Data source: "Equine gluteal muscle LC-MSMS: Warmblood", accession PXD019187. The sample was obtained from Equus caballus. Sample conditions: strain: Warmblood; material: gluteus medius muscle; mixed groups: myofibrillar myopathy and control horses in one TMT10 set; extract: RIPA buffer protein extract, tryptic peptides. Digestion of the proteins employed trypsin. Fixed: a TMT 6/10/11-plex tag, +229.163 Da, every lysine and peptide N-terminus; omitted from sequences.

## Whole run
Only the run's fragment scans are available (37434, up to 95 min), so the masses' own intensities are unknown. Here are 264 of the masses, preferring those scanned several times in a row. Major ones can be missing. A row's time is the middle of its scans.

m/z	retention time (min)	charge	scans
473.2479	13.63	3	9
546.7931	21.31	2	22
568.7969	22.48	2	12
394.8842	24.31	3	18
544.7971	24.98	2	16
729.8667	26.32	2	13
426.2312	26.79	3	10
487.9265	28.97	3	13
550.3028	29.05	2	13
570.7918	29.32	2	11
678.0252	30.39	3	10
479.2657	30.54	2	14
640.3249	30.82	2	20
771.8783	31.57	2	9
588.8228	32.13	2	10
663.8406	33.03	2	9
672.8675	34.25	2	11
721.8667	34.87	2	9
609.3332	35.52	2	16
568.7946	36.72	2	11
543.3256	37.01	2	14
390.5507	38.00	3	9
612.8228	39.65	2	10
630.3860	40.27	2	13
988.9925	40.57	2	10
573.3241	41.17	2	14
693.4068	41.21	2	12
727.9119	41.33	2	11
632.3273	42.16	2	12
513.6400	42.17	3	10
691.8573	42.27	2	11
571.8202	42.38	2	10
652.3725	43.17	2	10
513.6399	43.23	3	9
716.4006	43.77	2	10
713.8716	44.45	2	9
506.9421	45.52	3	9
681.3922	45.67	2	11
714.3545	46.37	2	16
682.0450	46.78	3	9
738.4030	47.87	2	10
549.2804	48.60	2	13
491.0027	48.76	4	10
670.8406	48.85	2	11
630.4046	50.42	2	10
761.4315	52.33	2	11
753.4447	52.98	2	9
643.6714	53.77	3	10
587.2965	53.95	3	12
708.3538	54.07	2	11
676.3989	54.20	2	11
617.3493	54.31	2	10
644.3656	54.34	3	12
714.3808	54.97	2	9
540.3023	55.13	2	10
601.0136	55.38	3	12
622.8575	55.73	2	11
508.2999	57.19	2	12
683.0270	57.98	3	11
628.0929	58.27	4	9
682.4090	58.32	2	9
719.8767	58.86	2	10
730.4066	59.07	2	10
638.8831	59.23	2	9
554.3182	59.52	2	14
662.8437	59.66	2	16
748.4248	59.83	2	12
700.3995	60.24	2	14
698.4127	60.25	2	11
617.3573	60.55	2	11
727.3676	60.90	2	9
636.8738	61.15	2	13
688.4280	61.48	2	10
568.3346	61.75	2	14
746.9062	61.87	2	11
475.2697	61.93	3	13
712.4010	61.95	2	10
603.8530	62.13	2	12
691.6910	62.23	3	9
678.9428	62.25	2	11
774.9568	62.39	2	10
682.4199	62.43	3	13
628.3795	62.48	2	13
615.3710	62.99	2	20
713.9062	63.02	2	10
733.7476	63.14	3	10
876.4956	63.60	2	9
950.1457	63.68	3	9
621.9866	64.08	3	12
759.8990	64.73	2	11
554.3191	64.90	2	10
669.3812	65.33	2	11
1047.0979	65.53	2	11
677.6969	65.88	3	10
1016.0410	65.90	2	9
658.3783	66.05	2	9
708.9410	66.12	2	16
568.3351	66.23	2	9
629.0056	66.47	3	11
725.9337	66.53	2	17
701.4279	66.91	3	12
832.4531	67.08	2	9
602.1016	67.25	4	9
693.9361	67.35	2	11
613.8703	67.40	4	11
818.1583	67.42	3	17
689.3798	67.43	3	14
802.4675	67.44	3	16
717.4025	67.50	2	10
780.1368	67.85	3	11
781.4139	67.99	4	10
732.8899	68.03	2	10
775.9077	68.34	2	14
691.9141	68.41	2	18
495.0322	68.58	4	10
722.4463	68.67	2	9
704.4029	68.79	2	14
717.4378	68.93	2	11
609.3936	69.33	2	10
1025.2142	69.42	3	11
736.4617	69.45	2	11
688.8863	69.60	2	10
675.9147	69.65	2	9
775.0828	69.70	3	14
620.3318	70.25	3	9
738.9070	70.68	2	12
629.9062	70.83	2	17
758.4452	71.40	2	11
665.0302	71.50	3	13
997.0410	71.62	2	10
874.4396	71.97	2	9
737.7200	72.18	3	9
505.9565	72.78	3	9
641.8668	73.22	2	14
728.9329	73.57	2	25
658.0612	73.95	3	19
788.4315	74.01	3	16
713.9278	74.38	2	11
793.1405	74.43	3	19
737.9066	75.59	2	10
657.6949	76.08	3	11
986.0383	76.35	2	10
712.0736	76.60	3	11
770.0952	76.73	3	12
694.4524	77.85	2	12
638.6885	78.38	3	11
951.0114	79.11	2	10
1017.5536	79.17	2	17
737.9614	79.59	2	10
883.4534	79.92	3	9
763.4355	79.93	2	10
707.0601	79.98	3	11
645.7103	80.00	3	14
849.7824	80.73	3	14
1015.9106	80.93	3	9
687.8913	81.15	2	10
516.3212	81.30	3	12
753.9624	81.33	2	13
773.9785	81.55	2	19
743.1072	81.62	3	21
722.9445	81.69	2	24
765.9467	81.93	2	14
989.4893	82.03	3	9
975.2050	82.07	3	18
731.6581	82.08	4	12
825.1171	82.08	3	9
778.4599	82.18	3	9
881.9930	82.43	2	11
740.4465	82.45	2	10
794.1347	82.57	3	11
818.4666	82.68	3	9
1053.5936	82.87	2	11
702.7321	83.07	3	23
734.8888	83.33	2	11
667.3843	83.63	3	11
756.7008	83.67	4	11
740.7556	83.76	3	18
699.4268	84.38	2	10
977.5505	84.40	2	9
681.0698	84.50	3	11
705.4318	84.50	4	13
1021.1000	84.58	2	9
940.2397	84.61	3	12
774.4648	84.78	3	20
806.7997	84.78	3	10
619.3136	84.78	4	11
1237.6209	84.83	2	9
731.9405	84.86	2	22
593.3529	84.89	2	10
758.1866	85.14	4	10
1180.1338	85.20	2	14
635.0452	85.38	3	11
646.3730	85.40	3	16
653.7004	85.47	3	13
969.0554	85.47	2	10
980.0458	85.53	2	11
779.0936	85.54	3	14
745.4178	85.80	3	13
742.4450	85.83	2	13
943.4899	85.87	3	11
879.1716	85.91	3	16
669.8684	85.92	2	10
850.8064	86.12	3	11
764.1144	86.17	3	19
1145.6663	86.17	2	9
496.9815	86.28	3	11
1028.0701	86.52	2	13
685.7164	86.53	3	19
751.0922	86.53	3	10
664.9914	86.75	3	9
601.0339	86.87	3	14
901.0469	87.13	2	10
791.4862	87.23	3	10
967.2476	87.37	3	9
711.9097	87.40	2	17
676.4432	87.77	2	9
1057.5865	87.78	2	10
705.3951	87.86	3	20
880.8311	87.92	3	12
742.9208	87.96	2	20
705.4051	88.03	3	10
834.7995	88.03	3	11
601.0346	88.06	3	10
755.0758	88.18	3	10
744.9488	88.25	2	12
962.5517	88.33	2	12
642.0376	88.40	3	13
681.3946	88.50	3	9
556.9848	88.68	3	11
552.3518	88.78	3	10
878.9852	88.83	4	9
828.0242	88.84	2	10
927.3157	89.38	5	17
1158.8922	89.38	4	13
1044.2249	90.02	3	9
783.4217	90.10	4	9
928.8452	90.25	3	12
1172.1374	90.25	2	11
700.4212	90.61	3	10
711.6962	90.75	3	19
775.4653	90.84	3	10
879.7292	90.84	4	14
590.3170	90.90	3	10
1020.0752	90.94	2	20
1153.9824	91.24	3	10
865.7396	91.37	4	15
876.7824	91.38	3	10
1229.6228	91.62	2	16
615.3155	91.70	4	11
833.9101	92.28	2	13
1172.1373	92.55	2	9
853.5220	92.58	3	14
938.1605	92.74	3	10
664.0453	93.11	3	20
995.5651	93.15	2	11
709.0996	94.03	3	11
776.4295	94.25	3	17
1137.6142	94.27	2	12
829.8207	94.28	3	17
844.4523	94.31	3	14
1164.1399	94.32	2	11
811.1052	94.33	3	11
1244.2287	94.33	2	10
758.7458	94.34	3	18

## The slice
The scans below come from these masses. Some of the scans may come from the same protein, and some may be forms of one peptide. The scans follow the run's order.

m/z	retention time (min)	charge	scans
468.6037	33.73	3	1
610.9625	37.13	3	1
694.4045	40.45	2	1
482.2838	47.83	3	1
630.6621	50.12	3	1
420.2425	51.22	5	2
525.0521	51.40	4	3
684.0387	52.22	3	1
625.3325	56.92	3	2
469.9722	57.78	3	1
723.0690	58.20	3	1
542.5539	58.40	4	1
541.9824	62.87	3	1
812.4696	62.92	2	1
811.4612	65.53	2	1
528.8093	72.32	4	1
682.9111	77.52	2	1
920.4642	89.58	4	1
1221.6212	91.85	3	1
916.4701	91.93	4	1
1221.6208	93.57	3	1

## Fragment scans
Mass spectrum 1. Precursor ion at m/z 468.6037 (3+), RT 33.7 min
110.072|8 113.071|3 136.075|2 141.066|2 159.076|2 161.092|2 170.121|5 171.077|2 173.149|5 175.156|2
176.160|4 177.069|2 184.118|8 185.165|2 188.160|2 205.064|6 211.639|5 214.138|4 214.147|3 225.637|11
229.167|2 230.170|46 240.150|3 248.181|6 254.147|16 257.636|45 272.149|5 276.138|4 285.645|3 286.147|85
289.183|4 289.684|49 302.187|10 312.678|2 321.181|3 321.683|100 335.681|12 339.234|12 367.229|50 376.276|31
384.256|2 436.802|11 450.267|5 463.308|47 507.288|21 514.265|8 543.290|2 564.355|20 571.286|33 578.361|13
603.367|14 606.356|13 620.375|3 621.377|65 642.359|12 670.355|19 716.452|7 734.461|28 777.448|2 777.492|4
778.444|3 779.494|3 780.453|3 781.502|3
Assignment: HM[Oxidation]GVLGTSK
ID confidence: firm
Fragment matches: 376.276: y(1) | 463.308: y(2) | 564.355: y(3) | 621.377: y(4) | 734.461: y(5) | 367.229: b(1) | 184.118: b(1)^2+ | 514.265: b(2) | 257.636: b(2)^2+ | 571.286: b(3) | 286.147: b(3)^2+ | 670.355: b(4) | 335.681: b(4)^2+ | 603.367: y(4)-18 | 302.187: y(4)-18^2+ | 716.452: y(5)-18 | 450.267: b(2)-64 | 507.288: b(3)-64 | 606.356: b(4)-64 | 339.234: a(1) | 543.290: a(3) | 642.359: a(4) | 141.066: internal GT-18 | 159.076: internal GT | 177.069: internal M[Oxidation]G-28 | 205.064: internal M[Oxidation]G | 110.072: imm. H | 230.170: intact tag

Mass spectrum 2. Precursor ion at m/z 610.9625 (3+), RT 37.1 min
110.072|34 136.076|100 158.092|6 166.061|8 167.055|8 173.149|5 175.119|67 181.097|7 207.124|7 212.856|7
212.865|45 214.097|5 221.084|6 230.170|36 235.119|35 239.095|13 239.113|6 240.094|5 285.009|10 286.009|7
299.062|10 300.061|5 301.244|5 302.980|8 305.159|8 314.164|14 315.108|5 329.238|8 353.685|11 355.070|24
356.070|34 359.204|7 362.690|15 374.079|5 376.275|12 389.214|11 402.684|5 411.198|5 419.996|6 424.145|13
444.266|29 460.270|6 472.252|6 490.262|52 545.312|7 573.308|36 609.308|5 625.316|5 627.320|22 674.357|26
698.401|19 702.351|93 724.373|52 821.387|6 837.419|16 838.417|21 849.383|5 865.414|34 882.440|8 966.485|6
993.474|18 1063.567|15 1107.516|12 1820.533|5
Assignment: VDEEYQNPHTVDR
ID confidence: firm
Fragment matches: 175.119: y(1) | 389.214: y(3) | 490.262: y(4) | 627.320: y(5) | 314.164: y(5)^2+ | 724.373: y(6) | 362.690: y(6)^2+ | 838.417: y(7) | 329.238: b(1) | 444.266: b(2) | 573.308: b(3) | 702.351: b(4) | 865.414: b(5) | 993.474: b(6) | 1107.516: b(7) | 158.092: y(1)-17 | 472.252: y(4)-18 | 609.308: y(5)-18 | 305.159: y(5)-18^2+ | 353.685: y(6)-18^2+ | 821.387: y(7)-17 | 411.198: y(7)-17^2+ | 301.244: a(1) | 545.312: a(3) | 674.357: a(4) | 837.419: a(5) | 207.124: internal PH-28 | 235.119: internal PH | 239.113: internal HT | 110.072: imm. H | 136.076: imm. Y | 230.170: intact tag

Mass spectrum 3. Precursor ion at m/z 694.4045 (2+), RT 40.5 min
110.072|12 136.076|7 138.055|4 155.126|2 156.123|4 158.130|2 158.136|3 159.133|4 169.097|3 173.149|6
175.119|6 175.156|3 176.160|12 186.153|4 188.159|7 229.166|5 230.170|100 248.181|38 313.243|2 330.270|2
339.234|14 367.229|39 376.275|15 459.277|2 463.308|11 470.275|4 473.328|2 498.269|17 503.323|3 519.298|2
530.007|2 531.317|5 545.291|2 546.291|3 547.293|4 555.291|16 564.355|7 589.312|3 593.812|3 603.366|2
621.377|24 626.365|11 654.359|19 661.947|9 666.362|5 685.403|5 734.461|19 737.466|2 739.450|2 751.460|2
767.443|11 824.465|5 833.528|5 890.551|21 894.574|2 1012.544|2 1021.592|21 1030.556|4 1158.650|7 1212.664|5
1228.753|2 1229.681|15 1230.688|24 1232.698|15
Relative to scan 1, the neutral mass is about 15.99 Da lighter. The peaks in common include scan 1's b(1), y(1), y(2), y(3), y(4) and y(5). Shifted by that mass: scan 1's b(2) to 498.269, b(3) to 555.291, b(4) to 654.359.
Assignment: HMGVLGTSK
ID confidence: firm
Fragment matches: 376.275: y(1) | 463.308: y(2) | 564.355: y(3) | 621.377: y(4) | 734.461: y(5) | 833.528: y(6) | 890.551: y(7) | 1021.592: y(8) | 367.229: b(1) | 498.269: b(2) | 555.291: b(3) | 654.359: b(4) | 767.443: b(5) | 824.465: b(6) | 1012.544: b(8) | 603.366: y(4)-18 | 339.234: a(1) | 470.275: a(2) | 626.365: a(4) | 739.450: a(5) | 685.403: parent-18^2+ | 110.072: imm. H | 230.170: intact tag

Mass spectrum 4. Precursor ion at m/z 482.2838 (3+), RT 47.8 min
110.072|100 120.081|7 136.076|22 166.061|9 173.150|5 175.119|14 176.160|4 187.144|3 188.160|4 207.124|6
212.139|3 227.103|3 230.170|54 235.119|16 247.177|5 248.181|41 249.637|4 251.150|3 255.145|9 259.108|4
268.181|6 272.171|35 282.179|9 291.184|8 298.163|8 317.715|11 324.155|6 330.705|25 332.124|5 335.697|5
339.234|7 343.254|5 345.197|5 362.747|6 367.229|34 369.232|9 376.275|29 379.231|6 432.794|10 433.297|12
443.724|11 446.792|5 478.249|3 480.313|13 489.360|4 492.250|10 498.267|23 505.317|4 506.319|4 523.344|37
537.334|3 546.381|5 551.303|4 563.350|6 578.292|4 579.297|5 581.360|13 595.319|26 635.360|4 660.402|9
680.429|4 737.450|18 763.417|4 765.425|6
Assignment: HLTVGLPPEPR
ID confidence: firm
Fragment matches: 175.119: y(1) | 272.171: y(2) | 498.267: y(4) | 249.637: y(4)^2+ | 595.319: y(5) | 298.163: y(5)^2+ | 765.425: y(7) | 367.229: b(1) | 480.313: b(2) | 581.360: b(3) | 291.184: b(3)^2+ | 680.429: b(4) | 737.450: b(5) | 369.232: b(5)^2+ | 255.145: y(2)-17 | 578.292: y(5)-17 | 563.350: b(3)-18 | 282.179: b(3)-18^2+ | 339.234: a(1) | 227.103: internal PE | 324.155: internal PPE | 110.072: imm. H | 230.170: intact tag

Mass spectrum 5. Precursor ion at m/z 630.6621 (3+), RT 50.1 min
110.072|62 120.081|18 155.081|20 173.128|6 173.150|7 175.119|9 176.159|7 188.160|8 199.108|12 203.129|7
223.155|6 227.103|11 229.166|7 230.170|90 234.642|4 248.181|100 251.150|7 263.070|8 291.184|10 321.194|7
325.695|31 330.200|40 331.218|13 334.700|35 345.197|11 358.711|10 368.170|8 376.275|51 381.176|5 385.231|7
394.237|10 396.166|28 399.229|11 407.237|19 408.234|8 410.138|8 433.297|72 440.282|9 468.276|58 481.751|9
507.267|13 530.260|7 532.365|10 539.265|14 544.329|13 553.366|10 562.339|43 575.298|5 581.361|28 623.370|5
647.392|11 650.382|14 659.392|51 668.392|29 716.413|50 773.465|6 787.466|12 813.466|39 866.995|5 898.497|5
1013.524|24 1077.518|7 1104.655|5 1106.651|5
Assignment: THLSFM[Oxidation]DPGPEGK
ID confidence: firm
Fragment matches: 376.275: y(1) | 433.297: y(2) | 562.339: y(3) | 659.392: y(4) | 330.200: y(4)^2+ | 716.413: y(5) | 358.711: y(5)^2+ | 813.466: y(6) | 407.237: y(6)^2+ | 331.218: b(1) | 468.276: b(2) | 234.642: b(2)^2+ | 581.361: b(3) | 291.184: b(3)^2+ | 668.392: b(4) | 334.700: b(4)^2+ | 408.234: b(5)^2+ | 481.751: b(6)^2+ | 1077.518: b(7) | 539.265: b(7)^2+ | 544.329: y(3)-18 | 321.194: y(4)-18^2+ | 650.382: b(4)-18 | 325.695: b(4)-18^2+ | 399.229: b(5)-18^2+ | 898.497: b(6)-64 | 1013.524: b(7)-64 | 530.260: b(7)-18^2+ | 440.282: a(2) | 553.366: a(3) | 155.081: internal PG | 199.108: internal PE-28 | 223.155: internal HL-28 | 227.103: internal PE | 251.150: internal HL | 263.070: internal M[Oxidation]D | 381.176: internal PGPE | 410.138: internal FM[Oxidation]D | 110.072: imm. H | 120.081: imm. F | 230.170: intact tag

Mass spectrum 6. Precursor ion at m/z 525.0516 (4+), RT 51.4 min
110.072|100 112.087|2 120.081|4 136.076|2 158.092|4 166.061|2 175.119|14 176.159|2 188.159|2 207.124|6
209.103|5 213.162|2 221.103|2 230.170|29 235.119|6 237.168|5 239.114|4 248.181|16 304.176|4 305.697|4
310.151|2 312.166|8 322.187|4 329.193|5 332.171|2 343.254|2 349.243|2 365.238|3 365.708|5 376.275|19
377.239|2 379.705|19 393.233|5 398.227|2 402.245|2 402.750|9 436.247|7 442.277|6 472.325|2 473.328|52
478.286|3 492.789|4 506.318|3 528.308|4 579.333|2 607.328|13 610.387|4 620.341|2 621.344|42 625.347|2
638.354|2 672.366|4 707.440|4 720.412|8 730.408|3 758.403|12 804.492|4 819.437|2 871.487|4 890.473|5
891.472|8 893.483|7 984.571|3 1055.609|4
Assignment: YLDHLLAHTPPHPK
ID confidence: firm
Fragment matches: 376.275: y(1) | 473.328: y(2) | 237.168: y(2)^2+ | 610.387: y(3) | 305.697: y(3)^2+ | 707.440: y(4) | 804.492: y(5) | 402.750: y(5)^2+ | 393.233: b(1) | 506.318: b(2) | 621.344: b(3) | 758.403: b(4) | 379.705: b(4)^2+ | 871.487: b(5) | 436.247: b(5)^2+ | 984.571: b(6) | 492.789: b(6)^2+ | 1055.609: b(7) | 528.308: b(7)^2+ | 398.227: b(8)^3+ | 638.354: b(9)-18^2+ | 365.238: a(1) | 730.408: a(4) | 207.124: internal PH-28 | 209.103: internal AH | 221.103: internal HT-18 | 235.119: internal PH | 239.114: internal HT | 310.151: internal AHT | 322.187: internal LAH | 332.171: internal PPH | 110.072: imm. H | 136.076: imm. Y | 230.170: intact tag

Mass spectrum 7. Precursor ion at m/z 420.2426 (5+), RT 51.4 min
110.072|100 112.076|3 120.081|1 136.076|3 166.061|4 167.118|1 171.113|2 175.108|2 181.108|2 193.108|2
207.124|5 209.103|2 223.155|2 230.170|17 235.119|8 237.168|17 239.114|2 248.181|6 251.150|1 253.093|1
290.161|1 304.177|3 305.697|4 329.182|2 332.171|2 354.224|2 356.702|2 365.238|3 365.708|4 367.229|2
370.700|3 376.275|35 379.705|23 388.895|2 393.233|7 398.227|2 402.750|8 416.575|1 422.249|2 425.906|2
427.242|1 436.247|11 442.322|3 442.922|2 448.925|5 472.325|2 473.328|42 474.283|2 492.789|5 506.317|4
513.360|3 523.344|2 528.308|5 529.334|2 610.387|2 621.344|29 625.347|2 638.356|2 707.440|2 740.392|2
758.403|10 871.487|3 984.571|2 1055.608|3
Same neutral mass as scan 6, in a different charge state and at about the same time. Shared peaks include scan 6's b(8)^3+, y(1), y(2), y(2)^2+, y(3), y(3)^2+, y(4) and y(5)^2+.
Assignment: YLDHLLAHTPPHPK
ID confidence: firm
Fragment matches: 376.275: y(1) | 473.328: y(2) | 237.168: y(2)^2+ | 610.387: y(3) | 305.697: y(3)^2+ | 707.440: y(4) | 354.224: y(4)^2+ | 402.750: y(5)^2+ | 393.233: b(1) | 506.317: b(2) | 621.344: b(3) | 758.403: b(4) | 379.705: b(4)^2+ | 871.487: b(5) | 436.247: b(5)^2+ | 984.571: b(6) | 492.789: b(6)^2+ | 1055.608: b(7) | 528.308: b(7)^2+ | 398.227: b(8)^3+ | 740.392: b(4)-18 | 370.700: b(4)-18^2+ | 427.242: b(5)-18^2+ | 638.356: b(9)-18^2+ | 365.238: a(1) | 181.108: internal AH-28 | 207.124: internal PH-28 | 209.103: internal AH | 223.155: internal HL-28 | 235.119: internal PH | 239.114: internal HT | 251.150: internal HL | 253.093: internal DH | 332.171: internal PPH | 110.072: imm. H | 136.076: imm. Y | 230.170: intact tag

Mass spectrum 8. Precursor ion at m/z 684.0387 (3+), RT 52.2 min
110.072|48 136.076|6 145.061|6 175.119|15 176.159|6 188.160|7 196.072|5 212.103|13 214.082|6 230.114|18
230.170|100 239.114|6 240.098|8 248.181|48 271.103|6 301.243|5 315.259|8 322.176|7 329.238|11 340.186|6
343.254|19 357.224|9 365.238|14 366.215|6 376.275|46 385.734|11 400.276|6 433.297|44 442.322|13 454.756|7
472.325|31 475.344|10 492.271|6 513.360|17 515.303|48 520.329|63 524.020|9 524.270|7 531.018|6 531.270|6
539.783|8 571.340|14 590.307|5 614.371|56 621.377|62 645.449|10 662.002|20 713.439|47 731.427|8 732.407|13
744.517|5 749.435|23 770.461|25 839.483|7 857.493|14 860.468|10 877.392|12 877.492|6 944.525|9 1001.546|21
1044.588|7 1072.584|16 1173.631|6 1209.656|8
Assignment: IGDVVGSSGATQQTSGK
ID confidence: firm
Fragment matches: 376.275: y(1) | 433.297: y(2) | 520.329: y(3) | 621.377: y(4) | 749.435: y(5) | 877.492: y(6) | 343.254: b(1) | 400.276: b(2) | 515.303: b(3) | 614.371: b(4) | 713.439: b(5) | 770.461: b(6) | 857.493: b(7) | 944.525: b(8) | 1001.546: b(9) | 1072.584: b(10) | 1173.631: b(11) | 731.427: y(5)-18 | 732.407: y(5)-17 | 366.215: y(5)-18^2+ | 860.468: y(6)-17 | 839.483: b(7)-18 | 315.259: a(1) | 1044.588: a(10) | 145.061: internal GS | 212.103: internal TQ-18 | 230.114: internal TQ | 230.170: intact tag

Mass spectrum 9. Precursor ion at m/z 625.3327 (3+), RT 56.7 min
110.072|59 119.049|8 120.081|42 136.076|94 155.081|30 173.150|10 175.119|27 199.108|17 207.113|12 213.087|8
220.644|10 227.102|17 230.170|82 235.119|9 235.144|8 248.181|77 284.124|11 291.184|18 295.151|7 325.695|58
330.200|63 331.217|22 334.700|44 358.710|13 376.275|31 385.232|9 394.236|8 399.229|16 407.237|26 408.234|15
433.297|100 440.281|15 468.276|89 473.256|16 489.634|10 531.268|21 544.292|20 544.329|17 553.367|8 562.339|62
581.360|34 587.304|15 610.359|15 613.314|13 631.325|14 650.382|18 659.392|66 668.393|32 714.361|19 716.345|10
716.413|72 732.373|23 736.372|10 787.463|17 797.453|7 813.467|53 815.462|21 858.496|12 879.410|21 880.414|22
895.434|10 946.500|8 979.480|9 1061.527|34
Against scan 5, this peptide measures about 15.99 Da lighter. The peaks in common include that scan's y(2), y(3), y(4), y(4)^2+, y(5), y(5)^2+, y(6) and y(6)^2+. Shifted by that mass, divided by the ion's charge: scan 5's b(7) to 1061.527, b(7)^2+ to 531.268.
Assignment: THLSFMDPGPEGK
ID confidence: firm
Fragment matches: 376.275: y(1) | 433.297: y(2) | 562.339: y(3) | 659.392: y(4) | 330.200: y(4)^2+ | 716.413: y(5) | 358.710: y(5)^2+ | 813.467: y(6) | 407.237: y(6)^2+ | 331.217: b(1) | 468.276: b(2) | 581.360: b(3) | 291.184: b(3)^2+ | 668.393: b(4) | 334.700: b(4)^2+ | 815.462: b(5) | 408.234: b(5)^2+ | 946.500: b(6) | 1061.527: b(7) | 531.268: b(7)^2+ | 544.329: y(3)-18 | 650.382: b(4)-18 | 325.695: b(4)-18^2+ | 797.453: b(5)-18 | 399.229: b(5)-18^2+ | 440.281: a(2) | 553.367: a(3) | 787.463: a(5) | 155.081: internal PG | 199.108: internal PE-28 | 213.087: internal DP | 227.102: internal PE | 284.124: internal GPE | 110.072: imm. H | 120.081: imm. F | 230.170: intact tag

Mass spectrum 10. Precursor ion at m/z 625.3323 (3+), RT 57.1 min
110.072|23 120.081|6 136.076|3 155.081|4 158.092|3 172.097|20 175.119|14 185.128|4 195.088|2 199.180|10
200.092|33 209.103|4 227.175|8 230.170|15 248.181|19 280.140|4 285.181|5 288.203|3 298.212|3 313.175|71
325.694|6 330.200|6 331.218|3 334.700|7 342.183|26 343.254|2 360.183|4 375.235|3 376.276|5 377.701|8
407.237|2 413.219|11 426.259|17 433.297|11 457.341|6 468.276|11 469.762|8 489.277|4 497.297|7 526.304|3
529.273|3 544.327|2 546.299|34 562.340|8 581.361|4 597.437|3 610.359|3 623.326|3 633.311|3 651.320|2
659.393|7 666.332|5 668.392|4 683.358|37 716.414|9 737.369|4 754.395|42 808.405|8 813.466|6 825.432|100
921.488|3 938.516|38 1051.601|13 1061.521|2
Same precursor as scan 9 and at about the same time. The peaks in common include that scan's y(1), y(2), y(3), y(4), y(4)^2+, y(5), y(6) and y(6)^2+.
Assignment: THLSFMDPGPEGK
ID confidence: firm
Fragment matches: 376.276: y(1) | 433.297: y(2) | 562.340: y(3) | 659.393: y(4) | 330.200: y(4)^2+ | 716.414: y(5) | 813.466: y(6) | 407.237: y(6)^2+ | 331.218: b(1) | 468.276: b(2) | 581.361: b(3) | 668.392: b(4) | 334.700: b(4)^2+ | 1061.521: b(7) | 544.327: y(3)-18 | 325.694: b(4)-18^2+ | 110.072: imm. H | 120.081: imm. F | 230.170: intact tag

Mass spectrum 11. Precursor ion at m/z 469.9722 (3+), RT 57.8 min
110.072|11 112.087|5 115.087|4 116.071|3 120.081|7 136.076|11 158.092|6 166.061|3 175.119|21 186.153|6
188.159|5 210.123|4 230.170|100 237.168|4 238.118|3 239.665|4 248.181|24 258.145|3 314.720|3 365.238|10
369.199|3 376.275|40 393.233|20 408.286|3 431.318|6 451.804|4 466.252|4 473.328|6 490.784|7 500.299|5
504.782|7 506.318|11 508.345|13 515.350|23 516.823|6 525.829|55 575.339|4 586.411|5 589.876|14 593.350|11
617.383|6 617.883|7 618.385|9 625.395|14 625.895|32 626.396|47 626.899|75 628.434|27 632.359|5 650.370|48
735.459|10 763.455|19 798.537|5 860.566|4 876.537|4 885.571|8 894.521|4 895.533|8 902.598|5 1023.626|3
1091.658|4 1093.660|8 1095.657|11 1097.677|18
Assignment: YISGILRK
ID confidence: fair
Alternative assignments: YISGLLRK [speculative]
The I/L forms fit the peaks equally well.
Fragment matches, assuming the first: 376.275: y(1) | 408.286: y(5)^2+ | 902.598: y(6) | 451.804: y(6)^2+ | 508.345: y(7)^2+ | 393.233: b(1) | 506.318: b(2) | 593.350: b(3) | 650.370: b(4) | 763.455: b(5) | 876.537: b(6) | 516.823: b(7)^2+ | 515.350: y(2)-17 | 628.434: y(3)-17 | 314.720: y(3)-17^2+ | 798.537: y(5)-17 | 885.571: y(6)-17 | 575.339: b(3)-18 | 632.359: b(4)-18 | 365.238: a(1) | 735.459: a(5) | 258.145: internal ISG | 112.087: imm. R-17 | 136.076: imm. Y | 230.170: intact tag

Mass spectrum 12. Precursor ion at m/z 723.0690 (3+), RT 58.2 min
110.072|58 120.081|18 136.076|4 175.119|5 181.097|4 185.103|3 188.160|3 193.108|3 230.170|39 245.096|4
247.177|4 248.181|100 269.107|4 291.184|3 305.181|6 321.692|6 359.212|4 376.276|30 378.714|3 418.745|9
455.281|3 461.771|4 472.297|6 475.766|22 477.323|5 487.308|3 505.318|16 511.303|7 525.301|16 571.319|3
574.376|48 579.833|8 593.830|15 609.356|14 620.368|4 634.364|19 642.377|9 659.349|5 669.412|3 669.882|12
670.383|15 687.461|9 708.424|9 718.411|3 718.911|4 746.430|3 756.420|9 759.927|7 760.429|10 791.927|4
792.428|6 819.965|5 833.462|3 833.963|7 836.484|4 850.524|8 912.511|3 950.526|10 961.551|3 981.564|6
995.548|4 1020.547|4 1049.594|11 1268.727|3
Assignment: ELHVQNVHMYLPTK
ID confidence: firm
Fragment matches: 376.276: y(1) | 477.323: y(2) | 574.376: y(3) | 687.461: y(4) | 850.524: y(5) | 981.564: y(6) | 359.212: b(1) | 472.297: b(2) | 609.356: b(3) | 305.181: b(3)^2+ | 708.424: b(4) | 836.484: b(5) | 418.745: b(5)^2+ | 950.526: b(6) | 475.766: b(6)^2+ | 1049.594: b(7) | 525.301: b(7)^2+ | 593.830: b(8)^2+ | 659.349: b(9)^2+ | 269.107: internal HM | 110.072: imm. H | 136.076: imm. Y | 230.170: intact tag

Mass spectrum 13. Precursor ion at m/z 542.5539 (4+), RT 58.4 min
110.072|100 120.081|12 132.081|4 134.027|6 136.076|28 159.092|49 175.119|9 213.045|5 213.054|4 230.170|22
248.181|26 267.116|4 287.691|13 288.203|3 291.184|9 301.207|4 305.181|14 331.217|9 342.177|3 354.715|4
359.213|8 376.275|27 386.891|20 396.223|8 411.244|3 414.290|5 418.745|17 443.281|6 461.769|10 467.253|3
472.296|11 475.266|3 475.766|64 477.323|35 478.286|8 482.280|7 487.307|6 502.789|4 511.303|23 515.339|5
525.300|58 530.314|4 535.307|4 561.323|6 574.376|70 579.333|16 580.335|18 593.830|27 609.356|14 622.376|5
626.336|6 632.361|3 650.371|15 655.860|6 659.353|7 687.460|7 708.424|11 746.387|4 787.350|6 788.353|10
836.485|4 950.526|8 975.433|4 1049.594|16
The same neutral mass as scan 12, in a different charge state and at about the same time. The peaks in common include scan 12's b(7), b(7)^2+, b(8)^2+, b(9)^2+, y(1), y(2), y(3) and y(4).
Assignment: ELHVQNVHMYLPTK
ID confidence: firm
Fragment matches: 376.275: y(1) | 477.323: y(2) | 574.376: y(3) | 287.691: y(3)^2+ | 687.460: y(4) | 359.213: b(1) | 472.296: b(2) | 609.356: b(3) | 305.181: b(3)^2+ | 708.424: b(4) | 354.715: b(4)^2+ | 836.485: b(5) | 418.745: b(5)^2+ | 950.526: b(6) | 475.766: b(6)^2+ | 1049.594: b(7) | 525.300: b(7)^2+ | 593.830: b(8)^2+ | 396.223: b(8)^3+ | 659.353: b(9)^2+ | 482.280: y(6)-18^2+ | 467.253: b(6)-17^2+ | 331.217: a(1) | 342.177: internal VQN | 110.072: imm. H | 136.076: imm. Y | 230.170: intact tag

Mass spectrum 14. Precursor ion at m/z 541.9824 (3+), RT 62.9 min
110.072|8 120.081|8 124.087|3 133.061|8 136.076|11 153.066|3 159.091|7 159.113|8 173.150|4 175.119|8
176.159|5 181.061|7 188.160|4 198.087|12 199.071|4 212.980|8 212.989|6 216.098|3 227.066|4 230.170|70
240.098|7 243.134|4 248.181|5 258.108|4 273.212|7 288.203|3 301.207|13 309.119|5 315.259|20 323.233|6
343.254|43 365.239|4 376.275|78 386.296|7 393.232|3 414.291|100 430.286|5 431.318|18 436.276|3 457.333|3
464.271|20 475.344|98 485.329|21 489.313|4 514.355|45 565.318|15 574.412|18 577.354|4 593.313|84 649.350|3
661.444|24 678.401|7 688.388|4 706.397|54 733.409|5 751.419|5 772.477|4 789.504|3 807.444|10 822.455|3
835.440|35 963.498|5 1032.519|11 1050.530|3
Assignment: AYELEQSVVK
ID confidence: firm
Fragment matches: 376.275: y(1) | 475.344: y(2) | 574.412: y(3) | 661.444: y(4) | 789.504: y(5) | 301.207: b(1) | 464.271: b(2) | 593.313: b(3) | 706.397: b(4) | 835.440: b(5) | 963.498: b(6) | 1050.530: b(7) | 457.333: y(2)-18 | 772.477: y(5)-17 | 688.388: b(4)-18 | 1032.519: b(7)-18 | 273.212: a(1) | 436.276: a(2) | 565.318: a(3) | 678.401: a(4) | 807.444: a(5) | 198.087: internal QS-18 | 216.098: internal QS | 240.098: internal EQ-18 | 243.134: internal EL | 258.108: internal EQ | 136.076: imm. Y | 230.170: intact tag

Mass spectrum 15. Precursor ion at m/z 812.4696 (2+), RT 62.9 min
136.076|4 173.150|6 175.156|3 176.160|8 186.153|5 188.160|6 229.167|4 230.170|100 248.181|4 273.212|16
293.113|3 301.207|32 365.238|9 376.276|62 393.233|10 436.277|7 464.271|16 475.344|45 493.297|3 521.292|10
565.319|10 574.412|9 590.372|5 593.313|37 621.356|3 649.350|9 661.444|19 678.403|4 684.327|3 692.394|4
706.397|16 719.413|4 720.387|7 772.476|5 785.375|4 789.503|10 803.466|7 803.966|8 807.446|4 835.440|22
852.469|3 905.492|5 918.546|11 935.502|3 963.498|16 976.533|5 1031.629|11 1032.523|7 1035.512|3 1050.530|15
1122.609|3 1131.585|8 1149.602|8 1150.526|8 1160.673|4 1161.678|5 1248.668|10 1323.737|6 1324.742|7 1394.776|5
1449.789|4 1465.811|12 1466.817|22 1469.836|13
The same neutral mass as scan 14, at another charge and at about the same time. The peaks in common include that scan's b(5), b(6), b(7), y(1), y(2), y(3), y(4) and y(5).
Assignment: AYELEQSVVK
ID confidence: firm
Fragment matches: 376.276: y(1) | 475.344: y(2) | 574.412: y(3) | 661.444: y(4) | 789.503: y(5) | 918.546: y(6) | 1031.629: y(7) | 1160.673: y(8) | 1323.737: y(9) | 301.207: b(1) | 464.271: b(2) | 593.313: b(3) | 706.397: b(4) | 835.440: b(5) | 963.498: b(6) | 1050.530: b(7) | 1149.602: b(8) | 1248.668: b(9) | 772.476: y(5)-17 | 1032.523: b(7)-18 | 1131.585: b(8)-18 | 273.212: a(1) | 436.277: a(2) | 565.319: a(3) | 678.403: a(4) | 807.446: a(5) | 935.502: a(6) | 803.466: parent-18^2+ | 803.966: parent-17^2+ | 293.113: internal YE | 136.076: imm. Y | 230.170: intact tag | 1161.678: y(8) isotope | 1324.742: y(9) isotope

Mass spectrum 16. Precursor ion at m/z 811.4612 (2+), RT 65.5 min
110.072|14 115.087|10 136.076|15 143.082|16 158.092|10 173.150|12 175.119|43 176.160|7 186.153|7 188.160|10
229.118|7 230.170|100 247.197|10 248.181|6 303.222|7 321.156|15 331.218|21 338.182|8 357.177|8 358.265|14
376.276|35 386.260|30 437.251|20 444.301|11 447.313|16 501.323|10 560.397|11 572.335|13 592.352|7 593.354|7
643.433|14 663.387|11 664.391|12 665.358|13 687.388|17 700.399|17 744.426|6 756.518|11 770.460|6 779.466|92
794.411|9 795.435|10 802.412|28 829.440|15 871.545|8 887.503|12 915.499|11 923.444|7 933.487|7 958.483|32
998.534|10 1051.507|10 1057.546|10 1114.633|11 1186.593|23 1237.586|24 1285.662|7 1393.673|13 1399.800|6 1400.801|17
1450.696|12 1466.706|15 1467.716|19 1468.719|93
Assignment: TLGADDIM[Oxidation]LAK
ID confidence: firm
Fragment matches: 376.276: y(1) | 447.313: y(2) | 560.397: y(3) | 331.218: b(1) | 444.301: b(2) | 501.323: b(3) | 687.388: b(5) | 802.412: b(6) | 915.499: b(7) | 358.265: y(1)-18 | 643.433: y(4)-64 | 756.518: y(5)-64 | 871.545: y(6)-64 | 1114.633: y(9)-64 | 998.534: b(8)-64 | 303.222: a(1) | 887.503: a(7) | 779.466: parent-64^2+ | 230.170: intact tag

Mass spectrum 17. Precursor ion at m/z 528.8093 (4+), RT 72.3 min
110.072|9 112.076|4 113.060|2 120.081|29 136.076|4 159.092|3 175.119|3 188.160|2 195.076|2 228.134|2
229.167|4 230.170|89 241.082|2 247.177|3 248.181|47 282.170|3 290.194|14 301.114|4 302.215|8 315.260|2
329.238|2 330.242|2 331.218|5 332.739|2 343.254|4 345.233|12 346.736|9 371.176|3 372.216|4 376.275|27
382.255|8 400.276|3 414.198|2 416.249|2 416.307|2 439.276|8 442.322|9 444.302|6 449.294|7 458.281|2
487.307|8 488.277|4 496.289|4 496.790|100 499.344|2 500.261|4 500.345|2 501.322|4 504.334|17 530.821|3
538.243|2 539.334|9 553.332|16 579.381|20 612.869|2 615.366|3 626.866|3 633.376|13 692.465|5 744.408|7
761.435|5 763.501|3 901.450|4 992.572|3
Assignment: IVHIANDLFVQEQK
ID confidence: firm
Fragment matches: 376.275: y(1) | 504.334: y(2) | 633.376: y(3) | 761.435: y(4) | 343.254: b(1) | 442.322: b(2) | 579.381: b(3) | 290.194: b(3)^2+ | 692.465: b(4) | 346.736: b(4)^2+ | 763.501: b(5) | 382.255: b(5)^2+ | 439.276: b(6)^2+ | 992.572: b(7) | 496.790: b(7)^2+ | 553.332: b(8)^2+ | 626.866: b(9)^2+ | 487.307: y(2)-17 | 615.366: y(3)-18 | 744.408: y(4)-17 | 372.216: y(4)-18^2+ | 488.277: b(7)-17^2+ | 315.260: a(1) | 228.134: internal VQ | 301.114: internal AND | 414.198: internal IAND | 110.072: imm. H | 120.081: imm. F | 230.170: intact tag

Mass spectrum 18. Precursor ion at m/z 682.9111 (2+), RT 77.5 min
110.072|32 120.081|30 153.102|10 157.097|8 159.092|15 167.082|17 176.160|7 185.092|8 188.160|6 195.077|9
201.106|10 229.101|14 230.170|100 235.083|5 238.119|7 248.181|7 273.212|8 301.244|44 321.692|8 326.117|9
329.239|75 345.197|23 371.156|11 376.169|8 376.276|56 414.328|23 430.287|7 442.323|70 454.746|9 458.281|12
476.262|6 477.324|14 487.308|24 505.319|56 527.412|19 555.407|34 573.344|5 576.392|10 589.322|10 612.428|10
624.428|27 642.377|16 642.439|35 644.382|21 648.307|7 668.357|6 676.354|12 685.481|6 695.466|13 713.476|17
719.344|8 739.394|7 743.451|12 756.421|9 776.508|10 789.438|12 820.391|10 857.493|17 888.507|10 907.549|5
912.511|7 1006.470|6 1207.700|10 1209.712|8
Assignment: DLMSLVTK
ID confidence: firm
Fragment matches: 376.276: y(1) | 477.324: y(2) | 576.392: y(3) | 776.508: y(5) | 907.549: y(6) | 345.197: b(1) | 458.281: b(2) | 589.322: b(3) | 676.354: b(4) | 789.438: b(5) | 888.507: b(6) | 430.287: a(2) | 230.170: intact tag

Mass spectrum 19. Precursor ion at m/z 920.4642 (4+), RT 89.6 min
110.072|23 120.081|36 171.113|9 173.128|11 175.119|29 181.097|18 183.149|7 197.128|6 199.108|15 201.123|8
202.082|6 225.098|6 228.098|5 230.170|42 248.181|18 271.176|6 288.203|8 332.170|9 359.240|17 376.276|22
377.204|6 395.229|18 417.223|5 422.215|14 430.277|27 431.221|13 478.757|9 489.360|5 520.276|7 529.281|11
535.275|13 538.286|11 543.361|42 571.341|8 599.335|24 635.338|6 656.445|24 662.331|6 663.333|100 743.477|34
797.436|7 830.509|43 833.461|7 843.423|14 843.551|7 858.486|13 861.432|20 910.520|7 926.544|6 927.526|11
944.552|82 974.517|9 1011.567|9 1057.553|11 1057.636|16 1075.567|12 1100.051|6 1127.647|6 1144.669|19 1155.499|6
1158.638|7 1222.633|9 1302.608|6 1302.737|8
Assignment: M[Oxidation]TGQPTITFPISHTM[Oxidation]LDEDGTSLNSSILAALR
ID confidence: firm
Fragment matches: 175.119: y(1) | 288.203: y(2) | 359.240: y(3) | 430.277: y(4) | 543.361: y(5) | 656.445: y(6) | 743.477: y(7) | 830.509: y(8) | 944.552: y(9) | 1057.636: y(10) | 1144.669: y(11) | 1302.737: y(13) | 377.204: b(1) | 535.275: b(3) | 663.333: b(4) | 861.432: b(6) | 974.517: b(7) | 1075.567: b(8) | 1222.633: b(9) | 271.176: y(2)-17 | 926.544: y(9)-18 | 927.526: y(9)-17 | 1127.647: y(11)-17 | 599.335: b(4)-64 | 797.436: b(6)-64 | 843.423: b(6)-18 | 910.520: b(7)-64 | 1011.567: b(8)-64 | 1057.553: b(8)-18 | 1158.638: b(9)-64 | 635.338: a(4) | 171.113: internal PT-28 | 173.128: internal IS-28 | 181.097: internal PT-18 | 199.108: internal PT | 201.123: internal IS | 202.082: internal NS | 225.098: internal SH | 110.072: imm. H | 120.081: imm. F | 230.170: intact tag

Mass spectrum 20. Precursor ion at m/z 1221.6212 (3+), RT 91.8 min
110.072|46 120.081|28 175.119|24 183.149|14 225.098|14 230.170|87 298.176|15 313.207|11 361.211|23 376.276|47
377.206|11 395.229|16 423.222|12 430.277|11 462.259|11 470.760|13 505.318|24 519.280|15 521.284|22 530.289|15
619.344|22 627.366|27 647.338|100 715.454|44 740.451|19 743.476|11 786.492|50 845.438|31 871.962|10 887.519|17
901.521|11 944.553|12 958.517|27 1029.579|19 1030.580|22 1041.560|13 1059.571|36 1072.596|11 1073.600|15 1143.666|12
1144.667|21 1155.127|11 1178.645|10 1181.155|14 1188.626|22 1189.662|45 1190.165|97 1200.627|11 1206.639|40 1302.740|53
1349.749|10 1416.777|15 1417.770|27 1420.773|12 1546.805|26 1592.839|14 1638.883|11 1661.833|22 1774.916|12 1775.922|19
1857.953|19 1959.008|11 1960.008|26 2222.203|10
Against scan 19, the neutral mass is about 15.99 Da lighter. Recurring here: that scan's y(1), y(4), y(7), y(9), y(11) and y(13). Moved by the same mass: that scan's b(1) to 361.211, b(3) to 519.280, b(4) to 647.338, b(6) to 845.438, b(7) to 958.517.
Assignment: MTGQPTITFPISHTM[Oxidation]LDEDGTSLNSSILAALR
ID confidence: firm
Fragment matches: 175.119: y(1) | 430.277: y(4) | 743.476: y(7) | 944.553: y(9) | 1144.667: y(11) | 1302.740: y(13) | 1417.770: y(14) | 1546.805: y(15) | 1661.833: y(16) | 1774.916: y(17) | 361.211: b(1) | 462.259: b(2) | 519.280: b(3) | 647.338: b(4) | 845.438: b(6) | 958.517: b(7) | 1059.571: b(8) | 1206.639: b(9) | 1416.777: b(11) | 1857.953: y(18)-64 | 1959.008: y(19)-64 | 1041.560: b(8)-18 | 1188.626: b(9)-18 | 619.344: a(4) | 1178.645: a(9) | 225.098: internal SH | 298.176: internal PIS | 110.072: imm. H | 120.081: imm. F | 230.170: intact tag | 1775.922: y(17) isotope
Likely interfering peptide: M[Oxidation]LSNLFANYLGADAPIEK, charge 2, m/z 1221.16; its peaks: 376.276: y(1) | 505.318: y(2) | 715.454: y(4) | 786.492: y(5) | 901.521: y(6) | 1029.579: y(8)

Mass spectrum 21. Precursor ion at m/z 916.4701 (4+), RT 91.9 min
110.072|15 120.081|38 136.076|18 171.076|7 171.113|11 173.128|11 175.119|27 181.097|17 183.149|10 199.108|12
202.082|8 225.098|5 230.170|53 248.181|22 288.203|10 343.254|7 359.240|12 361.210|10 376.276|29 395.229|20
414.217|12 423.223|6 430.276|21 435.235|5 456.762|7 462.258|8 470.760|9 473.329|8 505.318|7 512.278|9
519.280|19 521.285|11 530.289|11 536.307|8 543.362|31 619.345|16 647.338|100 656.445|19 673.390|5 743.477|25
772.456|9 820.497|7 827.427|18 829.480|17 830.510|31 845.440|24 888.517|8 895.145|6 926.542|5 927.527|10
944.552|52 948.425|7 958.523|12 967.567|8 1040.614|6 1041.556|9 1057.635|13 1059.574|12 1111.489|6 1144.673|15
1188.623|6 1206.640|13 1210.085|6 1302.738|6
Same neutral mass as scan 20, at another charge and at about the same time. Recurring here: that scan's b(8), b(9), y(1), y(4), y(7), y(9), y(11) and y(13).
Assignment: MTGQPTITFPISHTM[Oxidation]LDEDGTSLNSSILAALR
ID confidence: firm
Fragment matches: 175.119: y(1) | 288.203: y(2) | 359.240: y(3) | 430.276: y(4) | 543.362: y(5) | 656.445: y(6) | 743.477: y(7) | 830.510: y(8) | 944.552: y(9) | 1057.635: y(10) | 1144.673: y(11) | 1302.738: y(13) | 361.210: b(1) | 462.258: b(2) | 519.280: b(3) | 647.338: b(4) | 845.440: b(6) | 958.523: b(7) | 1059.574: b(8) | 1206.640: b(9) | 926.542: y(9)-18 | 927.527: y(9)-17 | 1040.614: y(10)-17 | 827.427: b(6)-18 | 1041.556: b(8)-18 | 1188.623: b(9)-18 | 619.345: a(4) | 171.113: internal PT-28 | 181.097: internal PT-18 | 199.108: internal PT | 202.082: internal NS | 225.098: internal SH | 435.235: internal PISH | 110.072: imm. H | 120.081: imm. F | 230.170: intact tag

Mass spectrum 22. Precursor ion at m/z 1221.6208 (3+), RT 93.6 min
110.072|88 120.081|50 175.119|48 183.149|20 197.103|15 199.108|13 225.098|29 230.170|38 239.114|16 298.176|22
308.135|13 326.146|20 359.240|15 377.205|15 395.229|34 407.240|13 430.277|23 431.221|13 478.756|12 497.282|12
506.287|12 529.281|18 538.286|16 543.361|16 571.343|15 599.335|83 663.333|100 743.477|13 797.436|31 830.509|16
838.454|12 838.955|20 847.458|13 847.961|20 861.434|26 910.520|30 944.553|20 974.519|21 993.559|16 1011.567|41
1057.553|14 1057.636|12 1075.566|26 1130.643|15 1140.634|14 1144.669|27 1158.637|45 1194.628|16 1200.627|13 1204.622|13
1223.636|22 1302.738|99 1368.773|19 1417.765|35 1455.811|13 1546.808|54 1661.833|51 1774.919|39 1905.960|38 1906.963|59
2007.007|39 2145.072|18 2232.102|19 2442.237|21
Same precursor as scan 20, but 2 min later. A modification may sit on another residue here, which would move the fragments between the two sites. The peaks in common include that scan's y(7), y(9), y(11), y(13), y(14), y(15), y(16) and y(17).
Assignment: M[Oxidation]TGQPTITFPISHTMLDEDGTSLNSSILAALR
ID confidence: firm
Fragment matches: 175.119: y(1) | 359.240: y(3) | 430.277: y(4) | 543.361: y(5) | 743.477: y(7) | 830.509: y(8) | 944.553: y(9) | 1057.636: y(10) | 1144.669: y(11) | 1302.738: y(13) | 1417.765: y(14) | 1546.808: y(15) | 1661.833: y(16) | 1774.919: y(17) | 1905.960: y(18) | 2007.007: y(19) | 377.205: b(1) | 663.333: b(4) | 861.434: b(6) | 974.519: b(7) | 1075.566: b(8) | 599.335: b(4)-64 | 797.436: b(6)-64 | 910.520: b(7)-64 | 1011.567: b(8)-64 | 1057.553: b(8)-18 | 1158.637: b(9)-64 | 1204.622: b(9)-18 | 1368.773: b(11)-64 | 1455.811: b(12)-64 | 197.103: internal SH-28 | 199.108: internal PT | 225.098: internal SH | 239.114: internal HT | 298.176: internal PIS | 308.135: internal SHT-18 | 326.146: internal SHT | 110.072: imm. H | 120.081: imm. F | 230.170: intact tag | 1906.963: y(18) isotope

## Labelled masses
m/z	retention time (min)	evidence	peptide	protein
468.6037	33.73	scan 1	HM[Oxidation]GVLGTSK	PHKA1
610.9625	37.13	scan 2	VDEEYQNPHTVDR	PHKA1
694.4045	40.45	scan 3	HMGVLGTSK	PHKA1
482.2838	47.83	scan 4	HLTVGLPPEPR	PHKA1
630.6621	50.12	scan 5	THLSFM[Oxidation]DPGPEGK	PHKA1
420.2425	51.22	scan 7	YLDHLLAHTPPHPK	PHKA1
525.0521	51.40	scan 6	YLDHLLAHTPPHPK	PHKA1
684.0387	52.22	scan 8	IGDVVGSSGATQQTSGK	PLAA
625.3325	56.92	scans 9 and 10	THLSFMDPGPEGK	PHKA1
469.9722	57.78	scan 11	YISGILRK (I or L uncertain)	PHKA1
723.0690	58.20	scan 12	ELHVQNVHMYLPTK	PHKA1
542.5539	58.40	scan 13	ELHVQNVHMYLPTK	PHKA1
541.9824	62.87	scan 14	AYELEQSVVK	PHKA1
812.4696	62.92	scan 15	AYELEQSVVK	PHKA1
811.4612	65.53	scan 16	TLGADDIM[Oxidation]LAK	PHKA1
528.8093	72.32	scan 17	IVHIANDLFVQEQK	PHKA1
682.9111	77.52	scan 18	DLMSLVTK	PHKA1
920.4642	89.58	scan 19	M[Oxidation]TGQPTITFPISHTM[Oxidation]LDEDGTSLNSSILAALR	PHKA1
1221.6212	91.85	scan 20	MTGQPTITFPISHTM[Oxidation]LDEDGTSLNSSILAALR	PHKA1
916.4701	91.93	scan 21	MTGQPTITFPISHTM[Oxidation]LDEDGTSLNSSILAALR	PHKA1
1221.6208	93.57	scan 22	M[Oxidation]TGQPTITFPISHTMLDEDGTSLNSSILAALR	PHKA1

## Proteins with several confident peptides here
- Scans 1, 2, 3, 4, 5, 6, 7, 9, 10, 11, 12, 13, 14, 15, 16, 17, 18, 19, 20, 21 and 22: 12 peptides of Phosphorylase b kinase regulatory subunit (PHKA1, A0A3Q2IC82). These scans cover residues 74-83, 380-392, 501-509, 556-587, 614-626, 663-676, 698-705, 708-721, 828-835, 853-863 and 1154-1178 of its 1223 residues.